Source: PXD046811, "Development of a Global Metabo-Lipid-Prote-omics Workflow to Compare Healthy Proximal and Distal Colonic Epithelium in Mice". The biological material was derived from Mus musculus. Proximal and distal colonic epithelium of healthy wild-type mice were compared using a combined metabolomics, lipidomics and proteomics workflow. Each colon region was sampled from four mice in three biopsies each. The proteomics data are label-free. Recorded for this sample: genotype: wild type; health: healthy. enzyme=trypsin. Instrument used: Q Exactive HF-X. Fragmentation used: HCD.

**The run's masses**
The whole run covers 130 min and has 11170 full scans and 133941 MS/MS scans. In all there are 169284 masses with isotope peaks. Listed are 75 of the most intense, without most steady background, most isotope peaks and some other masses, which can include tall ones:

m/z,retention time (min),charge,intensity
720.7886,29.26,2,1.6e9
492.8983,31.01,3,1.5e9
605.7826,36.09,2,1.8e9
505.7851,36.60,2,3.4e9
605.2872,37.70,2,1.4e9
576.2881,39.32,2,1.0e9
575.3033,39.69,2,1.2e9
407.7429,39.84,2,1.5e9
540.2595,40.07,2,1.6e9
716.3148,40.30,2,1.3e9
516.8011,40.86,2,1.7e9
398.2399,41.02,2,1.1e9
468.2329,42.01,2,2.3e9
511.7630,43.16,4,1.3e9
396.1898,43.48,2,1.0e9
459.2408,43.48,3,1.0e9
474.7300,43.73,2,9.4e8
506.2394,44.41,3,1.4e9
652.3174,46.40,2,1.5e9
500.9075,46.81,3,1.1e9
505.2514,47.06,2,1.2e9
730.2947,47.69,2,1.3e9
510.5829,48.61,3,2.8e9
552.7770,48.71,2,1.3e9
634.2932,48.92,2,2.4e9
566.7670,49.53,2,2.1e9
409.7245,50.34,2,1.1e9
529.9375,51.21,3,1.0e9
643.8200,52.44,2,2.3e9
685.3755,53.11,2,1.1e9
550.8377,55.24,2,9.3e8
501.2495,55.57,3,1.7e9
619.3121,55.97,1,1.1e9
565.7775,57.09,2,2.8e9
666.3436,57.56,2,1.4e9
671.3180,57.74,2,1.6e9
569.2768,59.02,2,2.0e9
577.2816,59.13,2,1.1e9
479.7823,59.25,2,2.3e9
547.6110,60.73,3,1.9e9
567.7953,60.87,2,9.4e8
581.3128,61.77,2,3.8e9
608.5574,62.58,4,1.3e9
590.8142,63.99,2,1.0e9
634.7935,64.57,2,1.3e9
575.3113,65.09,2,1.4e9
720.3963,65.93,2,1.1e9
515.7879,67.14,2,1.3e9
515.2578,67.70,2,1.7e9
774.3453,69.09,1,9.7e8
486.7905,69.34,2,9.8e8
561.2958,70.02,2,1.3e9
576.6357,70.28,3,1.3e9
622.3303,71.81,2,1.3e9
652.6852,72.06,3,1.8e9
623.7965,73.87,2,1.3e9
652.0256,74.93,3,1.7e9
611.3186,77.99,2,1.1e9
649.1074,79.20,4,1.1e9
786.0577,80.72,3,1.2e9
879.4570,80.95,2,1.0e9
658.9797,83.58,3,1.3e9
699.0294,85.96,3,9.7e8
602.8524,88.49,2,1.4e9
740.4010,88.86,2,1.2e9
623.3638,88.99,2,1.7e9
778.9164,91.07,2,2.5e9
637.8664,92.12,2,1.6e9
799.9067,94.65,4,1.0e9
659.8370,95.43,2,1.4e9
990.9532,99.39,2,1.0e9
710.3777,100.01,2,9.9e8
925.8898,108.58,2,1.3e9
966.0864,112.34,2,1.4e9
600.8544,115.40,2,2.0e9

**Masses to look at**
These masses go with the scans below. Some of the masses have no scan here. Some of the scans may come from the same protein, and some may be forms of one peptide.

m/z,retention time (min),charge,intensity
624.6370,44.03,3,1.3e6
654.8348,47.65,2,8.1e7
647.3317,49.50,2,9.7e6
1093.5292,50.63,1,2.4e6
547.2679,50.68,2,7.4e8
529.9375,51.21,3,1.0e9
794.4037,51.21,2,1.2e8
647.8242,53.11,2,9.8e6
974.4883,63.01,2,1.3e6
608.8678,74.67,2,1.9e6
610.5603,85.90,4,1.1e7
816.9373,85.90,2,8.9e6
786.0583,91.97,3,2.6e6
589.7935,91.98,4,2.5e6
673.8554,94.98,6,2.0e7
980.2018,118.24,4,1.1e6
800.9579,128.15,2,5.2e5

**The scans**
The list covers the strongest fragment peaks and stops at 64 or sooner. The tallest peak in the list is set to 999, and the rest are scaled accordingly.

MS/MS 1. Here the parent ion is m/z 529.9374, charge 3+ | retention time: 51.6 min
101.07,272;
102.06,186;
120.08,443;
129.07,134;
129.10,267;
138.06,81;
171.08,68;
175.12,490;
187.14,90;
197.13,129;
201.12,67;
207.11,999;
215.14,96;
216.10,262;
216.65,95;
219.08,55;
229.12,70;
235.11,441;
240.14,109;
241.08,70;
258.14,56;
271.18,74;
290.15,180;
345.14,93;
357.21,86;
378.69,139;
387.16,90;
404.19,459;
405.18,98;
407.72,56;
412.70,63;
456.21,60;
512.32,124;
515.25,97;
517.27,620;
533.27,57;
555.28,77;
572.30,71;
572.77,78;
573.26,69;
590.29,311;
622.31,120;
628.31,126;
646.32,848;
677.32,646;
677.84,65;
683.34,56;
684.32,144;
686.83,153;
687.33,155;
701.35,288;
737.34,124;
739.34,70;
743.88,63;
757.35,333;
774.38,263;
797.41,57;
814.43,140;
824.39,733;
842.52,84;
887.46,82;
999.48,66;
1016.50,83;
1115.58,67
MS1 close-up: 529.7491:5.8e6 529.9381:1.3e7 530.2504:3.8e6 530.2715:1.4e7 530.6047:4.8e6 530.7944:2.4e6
Assignment: TNEKVELQELNDR (0.99)
Peak assignments:
m/z 101.07: Imm-Q
m/z 102.06: Imm-E
m/z 175.12: y1
m/z 201.12: VE-CO internal
m/z 216.10: b2
m/z 229.12: VE internal
m/z 240.14: EK-H2O internal
m/z 258.14: EK internal
m/z 290.15: y2
m/z 345.14: b3
m/z 357.21: EKV internal
m/z 378.69: y6-H2O++
m/z 387.16: y3-NH3
m/z 404.19: y3
m/z 407.72: b7++
m/z 456.21: b4-NH3
m/z 517.27: y4
m/z 555.28: b5-NH3
m/z 572.30: b5
m/z 628.31: y5-H2O
m/z 646.32: y5
m/z 683.34: b6-H2O
m/z 684.32: b6-NH3
m/z 701.35: b6
m/z 743.88: y12++
m/z 757.35: y6-NH3
m/z 774.38: y6
m/z 797.41: b7-NH3
m/z 814.43: b7
m/z 887.46: y7
m/z 999.48: y8-NH3
m/z 1016.50: y8
m/z 1115.58: y9
Probably co-isolated: SFFSGTQER, charge 2, m/z 529.75; its peaks: b2 235.11, y4 533.27, y5 590.29, y6 677.32, y7 824.39

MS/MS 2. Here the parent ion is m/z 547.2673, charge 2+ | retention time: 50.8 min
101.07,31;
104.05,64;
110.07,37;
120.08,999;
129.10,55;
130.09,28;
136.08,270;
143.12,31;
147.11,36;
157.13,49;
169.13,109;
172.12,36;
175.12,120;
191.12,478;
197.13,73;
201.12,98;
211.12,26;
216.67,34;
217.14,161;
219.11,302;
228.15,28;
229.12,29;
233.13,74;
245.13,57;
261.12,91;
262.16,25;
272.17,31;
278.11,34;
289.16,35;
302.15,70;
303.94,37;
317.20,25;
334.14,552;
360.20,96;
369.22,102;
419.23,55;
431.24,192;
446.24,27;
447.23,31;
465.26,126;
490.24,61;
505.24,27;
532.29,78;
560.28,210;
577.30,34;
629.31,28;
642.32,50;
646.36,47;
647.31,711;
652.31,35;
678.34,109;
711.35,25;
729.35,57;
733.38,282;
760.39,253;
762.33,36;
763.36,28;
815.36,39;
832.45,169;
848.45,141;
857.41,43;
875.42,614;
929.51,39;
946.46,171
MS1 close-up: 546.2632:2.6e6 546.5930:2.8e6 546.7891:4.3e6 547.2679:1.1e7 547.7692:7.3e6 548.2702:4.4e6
Assignment: FADLSEAANR (0.99)
Peak assignments:
m/z 120.08: Imm-F
m/z 175.12: y1
m/z 191.12: a2
m/z 201.12: LS internal
m/z 219.11: b2
m/z 229.12: DL internal
m/z 289.16: y2
m/z 334.14: b3
m/z 360.20: y3
m/z 431.24: y4
m/z 560.28: y5
m/z 629.31: y6-H2O
m/z 647.31: y6
m/z 760.39: y7
m/z 857.41: y8-H2O
m/z 875.42: y8
m/z 946.46: y9
Probably co-isolated: YPVSSIEAAR, charge 2, m/z 546.79; its peaks: b2 261.12, y3 317.20, y7 733.38, y8 832.45, y9 929.51

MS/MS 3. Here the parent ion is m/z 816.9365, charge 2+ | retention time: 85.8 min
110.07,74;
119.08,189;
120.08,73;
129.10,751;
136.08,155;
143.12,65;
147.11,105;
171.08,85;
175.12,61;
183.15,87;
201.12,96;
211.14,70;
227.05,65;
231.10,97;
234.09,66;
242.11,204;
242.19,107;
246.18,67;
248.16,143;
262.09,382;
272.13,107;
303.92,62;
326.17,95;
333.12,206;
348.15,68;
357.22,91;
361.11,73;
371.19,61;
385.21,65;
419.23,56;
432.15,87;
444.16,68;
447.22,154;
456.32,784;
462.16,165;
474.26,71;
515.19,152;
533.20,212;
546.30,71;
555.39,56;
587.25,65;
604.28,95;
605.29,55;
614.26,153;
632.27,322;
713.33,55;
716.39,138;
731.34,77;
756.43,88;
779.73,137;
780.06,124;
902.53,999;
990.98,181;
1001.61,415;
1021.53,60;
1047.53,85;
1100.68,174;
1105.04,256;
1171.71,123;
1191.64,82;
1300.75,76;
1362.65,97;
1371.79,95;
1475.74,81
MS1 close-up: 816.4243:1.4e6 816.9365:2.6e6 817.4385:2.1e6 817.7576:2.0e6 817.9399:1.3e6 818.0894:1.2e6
Assignment: TC[Carbamidomethyl]AEAVVPSYVPIVK (0.99)
Peak assignments:
m/z 129.10: y1-H2O
m/z 136.08: Imm-Y
m/z 147.11: y1
m/z 183.15: PI-CO internal
m/z 211.14: PI internal
m/z 234.09: a2
m/z 246.18: y2
m/z 262.09: b2
m/z 272.13: AEA internal
m/z 333.12: b3
m/z 348.15: PSY internal
m/z 371.19: AEAV internal
m/z 444.16: b4-H2O
m/z 447.22: VPSY internal
m/z 456.32: y4
m/z 462.16: b4
m/z 515.19: b5-H2O
m/z 533.20: b5
m/z 555.39: y5
m/z 604.28: a6
m/z 614.26: b6-H2O
m/z 632.27: b6
m/z 713.33: b7-H2O
m/z 731.34: b7
m/z 902.53: y8
m/z 1001.61: y9
m/z 1100.68: y10
m/z 1171.71: y11
m/z 1300.75: y12
m/z 1371.79: y13
Probably co-isolated: LKDLGADYVLTEEELRMPETK, charge 3, m/z 817.42; its peaks: b2 242.19, y2 248.16, y4 474.26, y5 605.29, y11 1362.65, y12 1475.74

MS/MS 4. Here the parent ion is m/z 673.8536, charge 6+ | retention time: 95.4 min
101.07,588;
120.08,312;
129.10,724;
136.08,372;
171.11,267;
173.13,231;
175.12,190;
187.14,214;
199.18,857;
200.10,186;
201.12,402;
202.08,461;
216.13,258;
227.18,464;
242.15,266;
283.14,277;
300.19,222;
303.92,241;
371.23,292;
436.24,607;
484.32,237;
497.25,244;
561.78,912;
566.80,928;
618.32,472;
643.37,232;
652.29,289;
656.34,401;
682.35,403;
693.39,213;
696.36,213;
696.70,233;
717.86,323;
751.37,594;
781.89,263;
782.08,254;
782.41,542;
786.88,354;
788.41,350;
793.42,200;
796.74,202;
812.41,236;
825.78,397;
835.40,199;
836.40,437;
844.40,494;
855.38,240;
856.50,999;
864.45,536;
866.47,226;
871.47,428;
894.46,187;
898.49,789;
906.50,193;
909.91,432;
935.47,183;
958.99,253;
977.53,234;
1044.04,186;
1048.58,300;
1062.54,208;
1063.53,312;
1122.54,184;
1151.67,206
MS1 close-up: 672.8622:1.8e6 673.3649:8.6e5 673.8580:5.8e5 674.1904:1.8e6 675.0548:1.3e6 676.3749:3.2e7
Assignment: KLHDEEIQELQAQIQEQHVQ[Deamidated]IDVDVSKPDLTAALR (0.40); else KLHDEEIQELQAQIQEQHVQIDVDVSKPDLTAALR with an M+1 precursor (0.20); else KLHDEEIQELQAQIQ[Deamidated]EQHVQIDVDVSKPDLTAALR (0.05); else KLHDEEIQELQAQIQEQ[Deamidated]HVQIDVDVSKPDLTAALR (0.05)
Peak assignments for the leading candidate:
m/z 101.07: Imm-Q
m/z 175.12: y1
m/z 497.25: b8++
m/z 561.78: b9++
m/z 618.32: b10++
m/z 643.37: y12++
m/z 682.35: b11++
m/z 717.86: b12++
m/z 781.89: b13++
m/z 788.41: y21+++
m/z 856.50: y8
m/z 871.47: y16++
m/z 1122.54: b9

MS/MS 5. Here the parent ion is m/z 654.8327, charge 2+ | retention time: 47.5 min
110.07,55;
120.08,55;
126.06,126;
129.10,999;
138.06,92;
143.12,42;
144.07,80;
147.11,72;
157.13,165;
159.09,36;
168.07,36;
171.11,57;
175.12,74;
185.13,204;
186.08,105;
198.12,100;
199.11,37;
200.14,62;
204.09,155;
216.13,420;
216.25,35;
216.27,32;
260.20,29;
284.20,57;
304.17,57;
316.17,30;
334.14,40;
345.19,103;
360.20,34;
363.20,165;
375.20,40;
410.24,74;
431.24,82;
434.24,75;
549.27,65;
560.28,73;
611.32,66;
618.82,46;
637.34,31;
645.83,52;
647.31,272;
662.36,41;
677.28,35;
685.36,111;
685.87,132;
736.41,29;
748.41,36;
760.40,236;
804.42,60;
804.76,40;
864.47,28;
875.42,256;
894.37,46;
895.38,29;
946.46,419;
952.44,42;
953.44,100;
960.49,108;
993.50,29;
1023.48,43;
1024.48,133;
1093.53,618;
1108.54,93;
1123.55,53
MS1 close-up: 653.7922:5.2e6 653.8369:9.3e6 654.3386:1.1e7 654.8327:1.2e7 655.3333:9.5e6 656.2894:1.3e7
Compared with scan 2, this peptide measures about 215.13 Da heavier. Recurring here: that scan's y1, y3, y4, y5, y6, y7, y8 and y9. Shifted by that mass: that scan's b2 to 434.24 (b4 here), b3 to 549.27 (b5 here).
Assignment: SKFADLSEAANR (0.99)
Peak assignments:
m/z 120.08: Imm-F
m/z 175.12: y1
m/z 198.12: b2-H2O
m/z 199.11: b2-NH3
m/z 216.13: b2
m/z 334.14: FAD internal
m/z 345.19: b3-H2O
m/z 360.20: y3
m/z 363.20: b3
m/z 431.24: y4
m/z 434.24: b4
m/z 549.27: b5
m/z 560.28: y5
m/z 611.32: y11++
m/z 645.83: parent-H2O++
m/z 647.31: y6
m/z 760.40: y7
m/z 875.42: y8
m/z 946.46: y9
m/z 1093.53: y10

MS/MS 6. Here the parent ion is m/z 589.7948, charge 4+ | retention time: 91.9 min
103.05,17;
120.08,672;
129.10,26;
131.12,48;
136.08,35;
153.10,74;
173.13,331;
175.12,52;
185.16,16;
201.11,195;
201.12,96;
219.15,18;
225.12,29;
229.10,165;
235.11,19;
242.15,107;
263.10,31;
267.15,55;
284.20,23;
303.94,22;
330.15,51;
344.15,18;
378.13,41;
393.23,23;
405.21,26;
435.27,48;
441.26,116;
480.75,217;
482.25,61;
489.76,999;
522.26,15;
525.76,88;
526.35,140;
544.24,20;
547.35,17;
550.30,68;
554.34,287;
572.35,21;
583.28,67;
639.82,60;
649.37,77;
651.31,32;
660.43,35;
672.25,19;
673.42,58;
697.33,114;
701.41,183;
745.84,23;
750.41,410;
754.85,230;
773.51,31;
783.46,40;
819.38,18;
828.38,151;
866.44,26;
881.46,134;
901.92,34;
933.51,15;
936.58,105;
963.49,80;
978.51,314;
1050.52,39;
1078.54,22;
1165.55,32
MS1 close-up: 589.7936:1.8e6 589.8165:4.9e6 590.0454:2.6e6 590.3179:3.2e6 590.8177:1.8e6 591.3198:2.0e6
Assignment: RGIGGIFFDDLDSPSKEEAFR (0.99)
Peak assignments:
m/z 120.08: Imm-F
m/z 175.12: y1
m/z 344.15: DDL internal
m/z 378.13: FDD internal
m/z 393.23: y3
m/z 441.26: b5
m/z 522.26: y4
m/z 525.76: y9++
m/z 526.35: a6
m/z 554.34: b6
m/z 583.28: y10++
m/z 639.82: y11++
m/z 651.31: y5
m/z 673.42: a7
m/z 701.41: b7
m/z 745.84: y13-H2O++
m/z 754.85: y13++
m/z 819.38: y14-H2O++
m/z 828.38: y14++
m/z 866.44: y7
m/z 901.92: y15++
m/z 1050.52: y9
m/z 1078.54: b10
m/z 1165.55: y10
Probably co-isolated: SIPMTVDFIR, charge 2, m/z 589.82; its peaks: b2 201.12, y3 435.27, y4 550.30, y5 649.37, y6 750.41, y7 881.46, y8 978.51

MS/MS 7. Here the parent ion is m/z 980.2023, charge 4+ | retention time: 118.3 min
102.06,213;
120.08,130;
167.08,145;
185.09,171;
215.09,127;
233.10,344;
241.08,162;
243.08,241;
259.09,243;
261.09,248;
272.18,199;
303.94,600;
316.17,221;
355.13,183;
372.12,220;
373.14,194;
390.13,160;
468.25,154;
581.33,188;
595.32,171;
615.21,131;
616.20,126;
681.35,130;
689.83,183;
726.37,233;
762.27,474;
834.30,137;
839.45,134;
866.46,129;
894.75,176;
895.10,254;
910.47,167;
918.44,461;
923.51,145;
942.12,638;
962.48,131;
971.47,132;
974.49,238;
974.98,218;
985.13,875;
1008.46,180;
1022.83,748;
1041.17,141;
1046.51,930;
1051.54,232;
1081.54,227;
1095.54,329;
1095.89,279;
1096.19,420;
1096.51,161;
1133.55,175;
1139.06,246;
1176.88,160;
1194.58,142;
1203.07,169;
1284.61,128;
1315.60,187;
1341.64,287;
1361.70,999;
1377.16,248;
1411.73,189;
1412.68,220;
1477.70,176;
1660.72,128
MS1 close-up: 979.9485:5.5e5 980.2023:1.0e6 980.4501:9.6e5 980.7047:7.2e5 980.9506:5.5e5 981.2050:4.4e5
Assignment: EMEENFALEAANYQDTIGRLQDEIQNMKEEMAR with an M+1 precursor (0.90)
Peak assignments:
m/z 102.06: a1
m/z 120.08: Imm-F
m/z 233.10: a2
m/z 241.08: EE-H2O internal
m/z 243.08: b2-H2O
m/z 259.09: EE internal
m/z 261.09: b2
m/z 355.13: EEN-H2O internal
m/z 372.12: b3-H2O
m/z 373.14: EEN internal
m/z 390.13: b3
m/z 615.21: b5-H2O
m/z 616.20: b5-NH3
m/z 689.83: y11++
m/z 762.27: b6-H2O
m/z 834.30: b7-NH3
m/z 894.75: y22+++
m/z 918.44: y23+++
m/z 942.12: y24+++
m/z 974.49: y16++
m/z 985.13: y25+++
m/z 1008.46: y8
m/z 1022.83: y26+++
m/z 1046.51: y27+++
m/z 1081.54: y18++
m/z 1095.54: y28+++
m/z 1133.55: y29+++
m/z 1139.06: y19++
m/z 1194.58: y20-NH3++
m/z 1203.07: y20++
m/z 1284.61: y21++
m/z 1341.64: y22++
m/z 1377.16: y23++
m/z 1412.68: y24++
Probably co-isolated: WLSEEC[Carbamidomethyl]MNAIMSFVSR, charge 2, m/z 980.44; its peaks: y5 595.32, y6 726.37, y7 839.45, y11 1315.60, y14 1660.72

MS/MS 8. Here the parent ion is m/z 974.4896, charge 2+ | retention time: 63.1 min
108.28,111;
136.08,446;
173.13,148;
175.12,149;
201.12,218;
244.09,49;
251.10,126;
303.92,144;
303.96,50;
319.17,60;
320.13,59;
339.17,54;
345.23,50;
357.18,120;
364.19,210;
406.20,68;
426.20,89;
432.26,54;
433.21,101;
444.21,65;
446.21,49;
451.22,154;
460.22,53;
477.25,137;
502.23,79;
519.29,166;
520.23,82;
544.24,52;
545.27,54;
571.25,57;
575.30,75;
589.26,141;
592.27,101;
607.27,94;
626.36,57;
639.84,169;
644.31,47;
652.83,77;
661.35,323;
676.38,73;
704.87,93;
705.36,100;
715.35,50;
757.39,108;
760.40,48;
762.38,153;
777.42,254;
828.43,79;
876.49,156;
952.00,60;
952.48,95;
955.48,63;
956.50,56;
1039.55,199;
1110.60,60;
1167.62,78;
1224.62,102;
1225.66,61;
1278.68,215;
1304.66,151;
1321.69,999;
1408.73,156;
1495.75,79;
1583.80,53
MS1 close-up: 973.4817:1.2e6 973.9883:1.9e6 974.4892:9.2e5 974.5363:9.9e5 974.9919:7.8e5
Assignment: SLYSSSPGGAYVTRSSAVR with an M+3 precursor (0.85)
Peak assignments:
m/z 136.08: Imm-Y
m/z 173.13: a2
m/z 175.12: y1
m/z 201.12: b2
m/z 345.23: y3
m/z 364.19: b3
m/z 432.26: y4
m/z 433.21: b4-H2O
m/z 446.21: PGGAY internal
m/z 451.22: b4
m/z 519.29: y5
m/z 575.30: y11-NH3++
m/z 607.27: b6-H2O

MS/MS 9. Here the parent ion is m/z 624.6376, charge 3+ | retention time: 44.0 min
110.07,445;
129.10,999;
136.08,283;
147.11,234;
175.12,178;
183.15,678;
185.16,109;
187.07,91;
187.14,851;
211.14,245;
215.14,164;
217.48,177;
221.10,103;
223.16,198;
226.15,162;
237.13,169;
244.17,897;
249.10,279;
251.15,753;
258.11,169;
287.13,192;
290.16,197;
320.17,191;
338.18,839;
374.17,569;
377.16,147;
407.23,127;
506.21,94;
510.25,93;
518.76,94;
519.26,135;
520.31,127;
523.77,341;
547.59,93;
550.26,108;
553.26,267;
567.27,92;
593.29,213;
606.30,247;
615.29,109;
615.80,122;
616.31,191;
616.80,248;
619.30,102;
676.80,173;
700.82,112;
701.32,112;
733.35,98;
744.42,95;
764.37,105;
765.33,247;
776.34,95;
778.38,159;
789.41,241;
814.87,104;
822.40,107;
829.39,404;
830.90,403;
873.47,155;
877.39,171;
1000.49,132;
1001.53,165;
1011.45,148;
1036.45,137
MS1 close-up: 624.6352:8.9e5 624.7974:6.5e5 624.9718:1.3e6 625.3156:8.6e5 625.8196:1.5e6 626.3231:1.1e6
Assignment: TLKEAC[Carbamidomethyl]DQHGPDIYPK (0.99)
Peak assignments:
m/z 110.07: Imm-H
m/z 129.10: y1-H2O
m/z 136.08: Imm-Y
m/z 147.11: y1
m/z 187.14: a2
m/z 215.14: b2
m/z 226.15: y2-H2O
m/z 244.17: y2
m/z 407.23: y3
m/z 518.76: y9-H2O++
m/z 519.26: y9-NH3++
m/z 520.31: y4
m/z 553.26: y14+++
m/z 676.80: b12++
m/z 700.82: y12++
m/z 701.32: y12++ isotope
m/z 733.35: b13++
m/z 765.33: y13++
m/z 789.41: y7
m/z 814.87: b14++
m/z 829.39: y14++

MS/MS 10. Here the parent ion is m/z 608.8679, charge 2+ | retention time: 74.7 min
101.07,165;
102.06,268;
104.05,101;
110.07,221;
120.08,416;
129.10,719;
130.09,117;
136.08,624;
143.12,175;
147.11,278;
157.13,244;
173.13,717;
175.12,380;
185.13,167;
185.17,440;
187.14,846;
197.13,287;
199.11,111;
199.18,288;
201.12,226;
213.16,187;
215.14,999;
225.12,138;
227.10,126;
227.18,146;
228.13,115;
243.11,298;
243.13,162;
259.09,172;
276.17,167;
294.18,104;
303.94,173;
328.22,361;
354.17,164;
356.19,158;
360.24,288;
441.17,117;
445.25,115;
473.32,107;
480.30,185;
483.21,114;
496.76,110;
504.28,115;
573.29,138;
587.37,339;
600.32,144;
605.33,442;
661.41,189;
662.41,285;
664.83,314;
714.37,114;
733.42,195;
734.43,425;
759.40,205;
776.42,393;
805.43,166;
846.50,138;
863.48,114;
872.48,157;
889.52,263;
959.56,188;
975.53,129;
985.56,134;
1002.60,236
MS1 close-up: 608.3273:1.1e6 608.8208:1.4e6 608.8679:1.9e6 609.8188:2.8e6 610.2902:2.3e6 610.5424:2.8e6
Assignment: TLLIK[Carbamyl]TVETR (0.90)
Peak assignments:
m/z 102.06: Imm-E
m/z 175.12: y1
m/z 187.14: a2
m/z 197.13: b2-H2O
m/z 215.14: b2
m/z 276.17: y2
m/z 328.22: b3
m/z 445.25: y7++
m/z 504.28: y4
m/z 605.33: y5
m/z 759.40: y6-NH3
m/z 776.42: y6
m/z 872.48: y7-NH3
m/z 889.52: y7
m/z 985.56: y8-NH3
m/z 1002.60: y8

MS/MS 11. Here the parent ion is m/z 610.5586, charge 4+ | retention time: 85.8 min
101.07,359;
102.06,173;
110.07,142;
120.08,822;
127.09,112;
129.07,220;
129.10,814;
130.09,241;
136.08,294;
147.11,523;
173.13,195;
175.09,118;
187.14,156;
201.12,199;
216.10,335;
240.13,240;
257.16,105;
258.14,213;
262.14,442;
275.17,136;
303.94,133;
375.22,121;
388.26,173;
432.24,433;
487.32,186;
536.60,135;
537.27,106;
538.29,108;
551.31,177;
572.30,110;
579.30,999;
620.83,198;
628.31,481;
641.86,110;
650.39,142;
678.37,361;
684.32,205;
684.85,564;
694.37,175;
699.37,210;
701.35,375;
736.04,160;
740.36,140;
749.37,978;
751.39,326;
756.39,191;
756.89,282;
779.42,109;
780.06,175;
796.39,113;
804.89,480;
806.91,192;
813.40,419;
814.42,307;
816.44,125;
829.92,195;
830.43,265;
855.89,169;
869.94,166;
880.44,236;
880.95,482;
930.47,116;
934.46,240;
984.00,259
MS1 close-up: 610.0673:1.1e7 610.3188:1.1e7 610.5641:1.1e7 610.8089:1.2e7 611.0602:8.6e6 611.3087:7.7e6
Relative to scan 1, this peptide measures about 851.41 Da heavier. The peaks in common include scan 1's b2, b5 and b6.
Assignment: TNEKVELQELNDRFANYIDK (0.99)
Peak assignments:
m/z 101.07: Imm-Q
m/z 102.06: Imm-E
m/z 120.08: Imm-F
m/z 129.10: y1-H2O
m/z 130.09: y1-NH3
m/z 136.08: Imm-Y
m/z 147.11: y1
m/z 216.10: b2
m/z 240.13: EK-H2O internal
m/z 258.14: EK internal
m/z 262.14: y2
m/z 375.22: y3
m/z 538.29: y4
m/z 572.30: b5
m/z 628.31: y10++
m/z 684.32: b6-NH3
m/z 684.85: y11++
m/z 701.35: b6
m/z 740.36: y12-H2O++
m/z 749.37: y12++
m/z 780.06: y19+++
m/z 804.89: y13-NH3++
m/z 813.40: y13++
m/z 869.94: y14++
m/z 934.46: y15++
m/z 984.00: y16++
Probably co-isolated: RGFAFVTFDDHDSVDKIVIQK, charge 4, m/z 610.07; its peaks: y2 275.17, y3 388.26, b4 432.24, y4 487.32, b5 579.30, b6 678.37, b7 779.42

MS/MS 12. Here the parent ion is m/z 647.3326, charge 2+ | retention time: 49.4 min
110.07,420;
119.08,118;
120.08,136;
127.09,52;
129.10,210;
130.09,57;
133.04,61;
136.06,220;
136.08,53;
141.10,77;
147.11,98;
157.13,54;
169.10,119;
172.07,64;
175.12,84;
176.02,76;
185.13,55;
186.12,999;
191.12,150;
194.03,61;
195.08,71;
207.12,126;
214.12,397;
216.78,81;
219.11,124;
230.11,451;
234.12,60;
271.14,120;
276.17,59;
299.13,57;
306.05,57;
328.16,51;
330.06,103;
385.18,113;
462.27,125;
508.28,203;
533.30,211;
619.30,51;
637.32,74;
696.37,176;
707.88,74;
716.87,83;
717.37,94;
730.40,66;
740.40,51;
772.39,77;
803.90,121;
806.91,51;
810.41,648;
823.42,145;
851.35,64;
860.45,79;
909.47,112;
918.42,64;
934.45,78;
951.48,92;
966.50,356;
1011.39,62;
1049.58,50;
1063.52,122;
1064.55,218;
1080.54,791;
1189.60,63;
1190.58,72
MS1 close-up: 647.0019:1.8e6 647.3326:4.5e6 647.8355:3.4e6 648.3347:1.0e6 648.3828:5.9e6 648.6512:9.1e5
Assignment: NVNGVNYASVTR (0.99)
Peak assignments:
m/z 136.08: Imm-Y
m/z 172.07: NG internal
m/z 175.12: y1
m/z 186.12: a2
m/z 214.12: b2
m/z 271.14: VNG internal
m/z 276.17: y2
m/z 328.16: b3
m/z 385.18: b4
m/z 462.27: y4
m/z 533.30: y5
m/z 696.37: y6
m/z 810.41: y7
m/z 909.47: y8
m/z 966.50: y9
m/z 1063.52: y10-NH3
m/z 1080.54: y10
Probably co-isolated: TQIQSVEPYTK, charge 2, m/z 647.34; its peaks: y1 147.11, b2 230.11, y4 508.28, y5 637.32, y7 823.42, y8 951.48

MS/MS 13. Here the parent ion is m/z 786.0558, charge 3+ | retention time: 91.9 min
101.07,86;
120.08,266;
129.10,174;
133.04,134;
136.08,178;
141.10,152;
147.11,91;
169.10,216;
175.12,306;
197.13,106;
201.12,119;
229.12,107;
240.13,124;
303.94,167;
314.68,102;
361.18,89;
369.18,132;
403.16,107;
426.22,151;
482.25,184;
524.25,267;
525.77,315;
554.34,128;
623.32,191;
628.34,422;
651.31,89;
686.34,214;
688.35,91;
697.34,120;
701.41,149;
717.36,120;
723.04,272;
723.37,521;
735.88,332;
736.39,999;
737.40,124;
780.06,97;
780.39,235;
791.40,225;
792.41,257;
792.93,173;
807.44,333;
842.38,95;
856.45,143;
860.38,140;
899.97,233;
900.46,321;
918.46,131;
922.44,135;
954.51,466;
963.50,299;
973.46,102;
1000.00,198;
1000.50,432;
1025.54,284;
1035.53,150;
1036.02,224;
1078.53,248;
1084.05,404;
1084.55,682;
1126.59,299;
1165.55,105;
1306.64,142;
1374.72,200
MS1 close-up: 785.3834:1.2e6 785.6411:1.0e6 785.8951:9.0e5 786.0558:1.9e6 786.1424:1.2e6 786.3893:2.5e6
The same neutral mass as scan 6, at another charge and at about the same time. The peaks in common include that scan's b6, b7, b10, y1, y5, y9++ and y10.
Assignment: RGIGGIFFDDLDSPSKEEAFR (0.90)
Peak assignments:
m/z 120.08: Imm-F
m/z 175.12: y1
m/z 525.77: y9++
m/z 554.34: b6
m/z 651.31: y5
m/z 697.34: b13++
m/z 701.41: b7
m/z 780.06: parent-H2O+++
m/z 780.39: parent-NH3+++
m/z 963.50: b9
m/z 973.46: b18-H2O++
m/z 1078.53: b10
m/z 1165.55: y10
m/z 1306.64: b12

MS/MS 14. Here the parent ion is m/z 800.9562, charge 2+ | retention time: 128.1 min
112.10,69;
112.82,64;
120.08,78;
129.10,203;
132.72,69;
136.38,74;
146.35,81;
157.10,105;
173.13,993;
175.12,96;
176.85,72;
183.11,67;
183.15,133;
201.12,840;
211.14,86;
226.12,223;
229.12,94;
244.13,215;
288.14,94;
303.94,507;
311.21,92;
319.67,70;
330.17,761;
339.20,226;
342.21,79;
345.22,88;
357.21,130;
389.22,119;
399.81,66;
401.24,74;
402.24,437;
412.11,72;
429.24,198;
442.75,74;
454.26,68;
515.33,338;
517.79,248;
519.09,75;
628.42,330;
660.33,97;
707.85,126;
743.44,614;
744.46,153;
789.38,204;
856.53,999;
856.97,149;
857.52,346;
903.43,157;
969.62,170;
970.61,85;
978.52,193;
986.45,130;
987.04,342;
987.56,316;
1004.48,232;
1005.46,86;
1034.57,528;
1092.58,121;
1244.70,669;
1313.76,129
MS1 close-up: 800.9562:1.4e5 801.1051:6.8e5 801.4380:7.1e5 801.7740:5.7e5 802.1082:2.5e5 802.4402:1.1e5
Assignment: [Carbamyl]-ISLPLPTFSSLNLR (0.85)
Peak assignments:
m/z 120.08: Imm-F
m/z 129.10: a1
m/z 157.10: b1
m/z 175.12: y1
m/z 226.12: b2-H2O
m/z 244.13: b2
m/z 339.20: b3-H2O
m/z 357.21: b3
m/z 402.24: y3
m/z 454.26: b4
m/z 515.33: y4
m/z 517.79: y9++
m/z 1034.57: y9
m/z 1244.70: y11

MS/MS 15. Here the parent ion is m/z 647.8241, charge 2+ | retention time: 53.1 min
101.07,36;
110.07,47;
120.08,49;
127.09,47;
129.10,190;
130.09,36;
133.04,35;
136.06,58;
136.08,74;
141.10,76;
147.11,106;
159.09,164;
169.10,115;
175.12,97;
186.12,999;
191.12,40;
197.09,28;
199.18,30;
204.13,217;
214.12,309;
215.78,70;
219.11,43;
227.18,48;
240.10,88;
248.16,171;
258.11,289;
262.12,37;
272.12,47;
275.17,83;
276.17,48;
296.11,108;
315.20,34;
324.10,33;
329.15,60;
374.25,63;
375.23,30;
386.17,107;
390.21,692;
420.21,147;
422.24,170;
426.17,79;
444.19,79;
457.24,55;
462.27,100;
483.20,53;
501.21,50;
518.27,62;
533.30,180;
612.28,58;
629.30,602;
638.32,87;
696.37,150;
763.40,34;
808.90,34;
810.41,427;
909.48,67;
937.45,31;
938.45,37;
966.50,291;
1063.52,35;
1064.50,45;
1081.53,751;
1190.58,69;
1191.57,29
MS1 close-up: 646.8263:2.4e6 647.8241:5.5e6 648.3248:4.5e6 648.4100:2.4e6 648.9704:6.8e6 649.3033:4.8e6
Relative to scan 12, this peptide measures about 0.98 Da heavier. Shared peaks include that scan's y1, y2, y4, y5, y6, y7, y8 and y9. Shifted by that mass: scan 12's b3 to 329.15, b4 to 386.17, y10 to 1081.53.
Assignment: NVN[Deamidated]GVNYASVTR (0.99)
Peak assignments:
m/z 136.08: Imm-Y
m/z 175.12: y1
m/z 186.12: a2
m/z 197.09: b2-NH3
m/z 214.12: b2
m/z 272.12: VN[Deamidated]G internal
m/z 276.17: y2
m/z 329.15: b3
m/z 375.23: y3
m/z 386.17: b4
m/z 462.27: y4
m/z 533.30: y5
m/z 696.37: y6
m/z 810.41: y7
m/z 909.48: y8
m/z 966.50: y9
m/z 1063.52: y10-H2O
m/z 1064.50: y10-NH3
m/z 1081.53: y10

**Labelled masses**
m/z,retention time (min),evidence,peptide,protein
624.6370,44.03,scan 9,TLKEAC[Carbamidomethyl]DQHGPDIYPK,Cpox
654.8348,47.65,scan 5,SKFADLSEAANR,Vim
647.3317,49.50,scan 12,NVNGVNYASVTR,Ctsz
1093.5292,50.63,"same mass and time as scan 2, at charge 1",FADLSEAANR,Vim
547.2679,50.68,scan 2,FADLSEAANR,Vim
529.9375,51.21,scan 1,TNEKVELQELNDR,Vim (or a close relative)
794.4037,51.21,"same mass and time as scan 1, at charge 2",TNEKVELQELNDR,Vim (or a close relative)
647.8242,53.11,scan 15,NVN[Deamidated]GVNYASVTR,Ctsz
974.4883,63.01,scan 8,SLYSSSPGGAYVTRSSAVR with an M+3 precursor,Vim
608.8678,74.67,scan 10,TLLIK[Carbamyl]TVETR,Vim
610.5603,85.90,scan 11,TNEKVELQELNDRFANYIDK,Vim
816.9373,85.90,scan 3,TC[Carbamidomethyl]AEAVVPSYVPIVK,Cpox
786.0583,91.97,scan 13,RGIGGIFFDDLDSPSKEEAFR,Cpox
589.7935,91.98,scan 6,RGIGGIFFDDLDSPSKEEAFR,Cpox
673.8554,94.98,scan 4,KLHDEEIQELQAQIQEQHVQ[Deamidated]IDVDVSKPDLTAALR (only a guess),"Vim, if the peptide is right"
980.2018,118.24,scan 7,EMEENFALEAANYQDTIGRLQDEIQNMKEEMAR with an M+1 precursor,-
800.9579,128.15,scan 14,[Carbamyl]-ISLPLPTFSSLNLR,Vim

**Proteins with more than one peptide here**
- Scans 1, 2, 5, 8, 10, 11 and 14: 7 peptides of Vimentin (Vim, P20152). These scans cover residues 51-69, 101-120, 293-304, 411-424 and 441-450 of its 466 residues. 1 of the peptides could also come from a close relative. Scan 4 may belong here too.
- Scans 3, 6, 9 and 13: 3 peptides of Oxygen-dependent coproporphyrinogen-III oxidase, mitochondrial (Cpox, P36552). These scans cover residues 288-303, 321-341 and 345-359 of its 443 residues.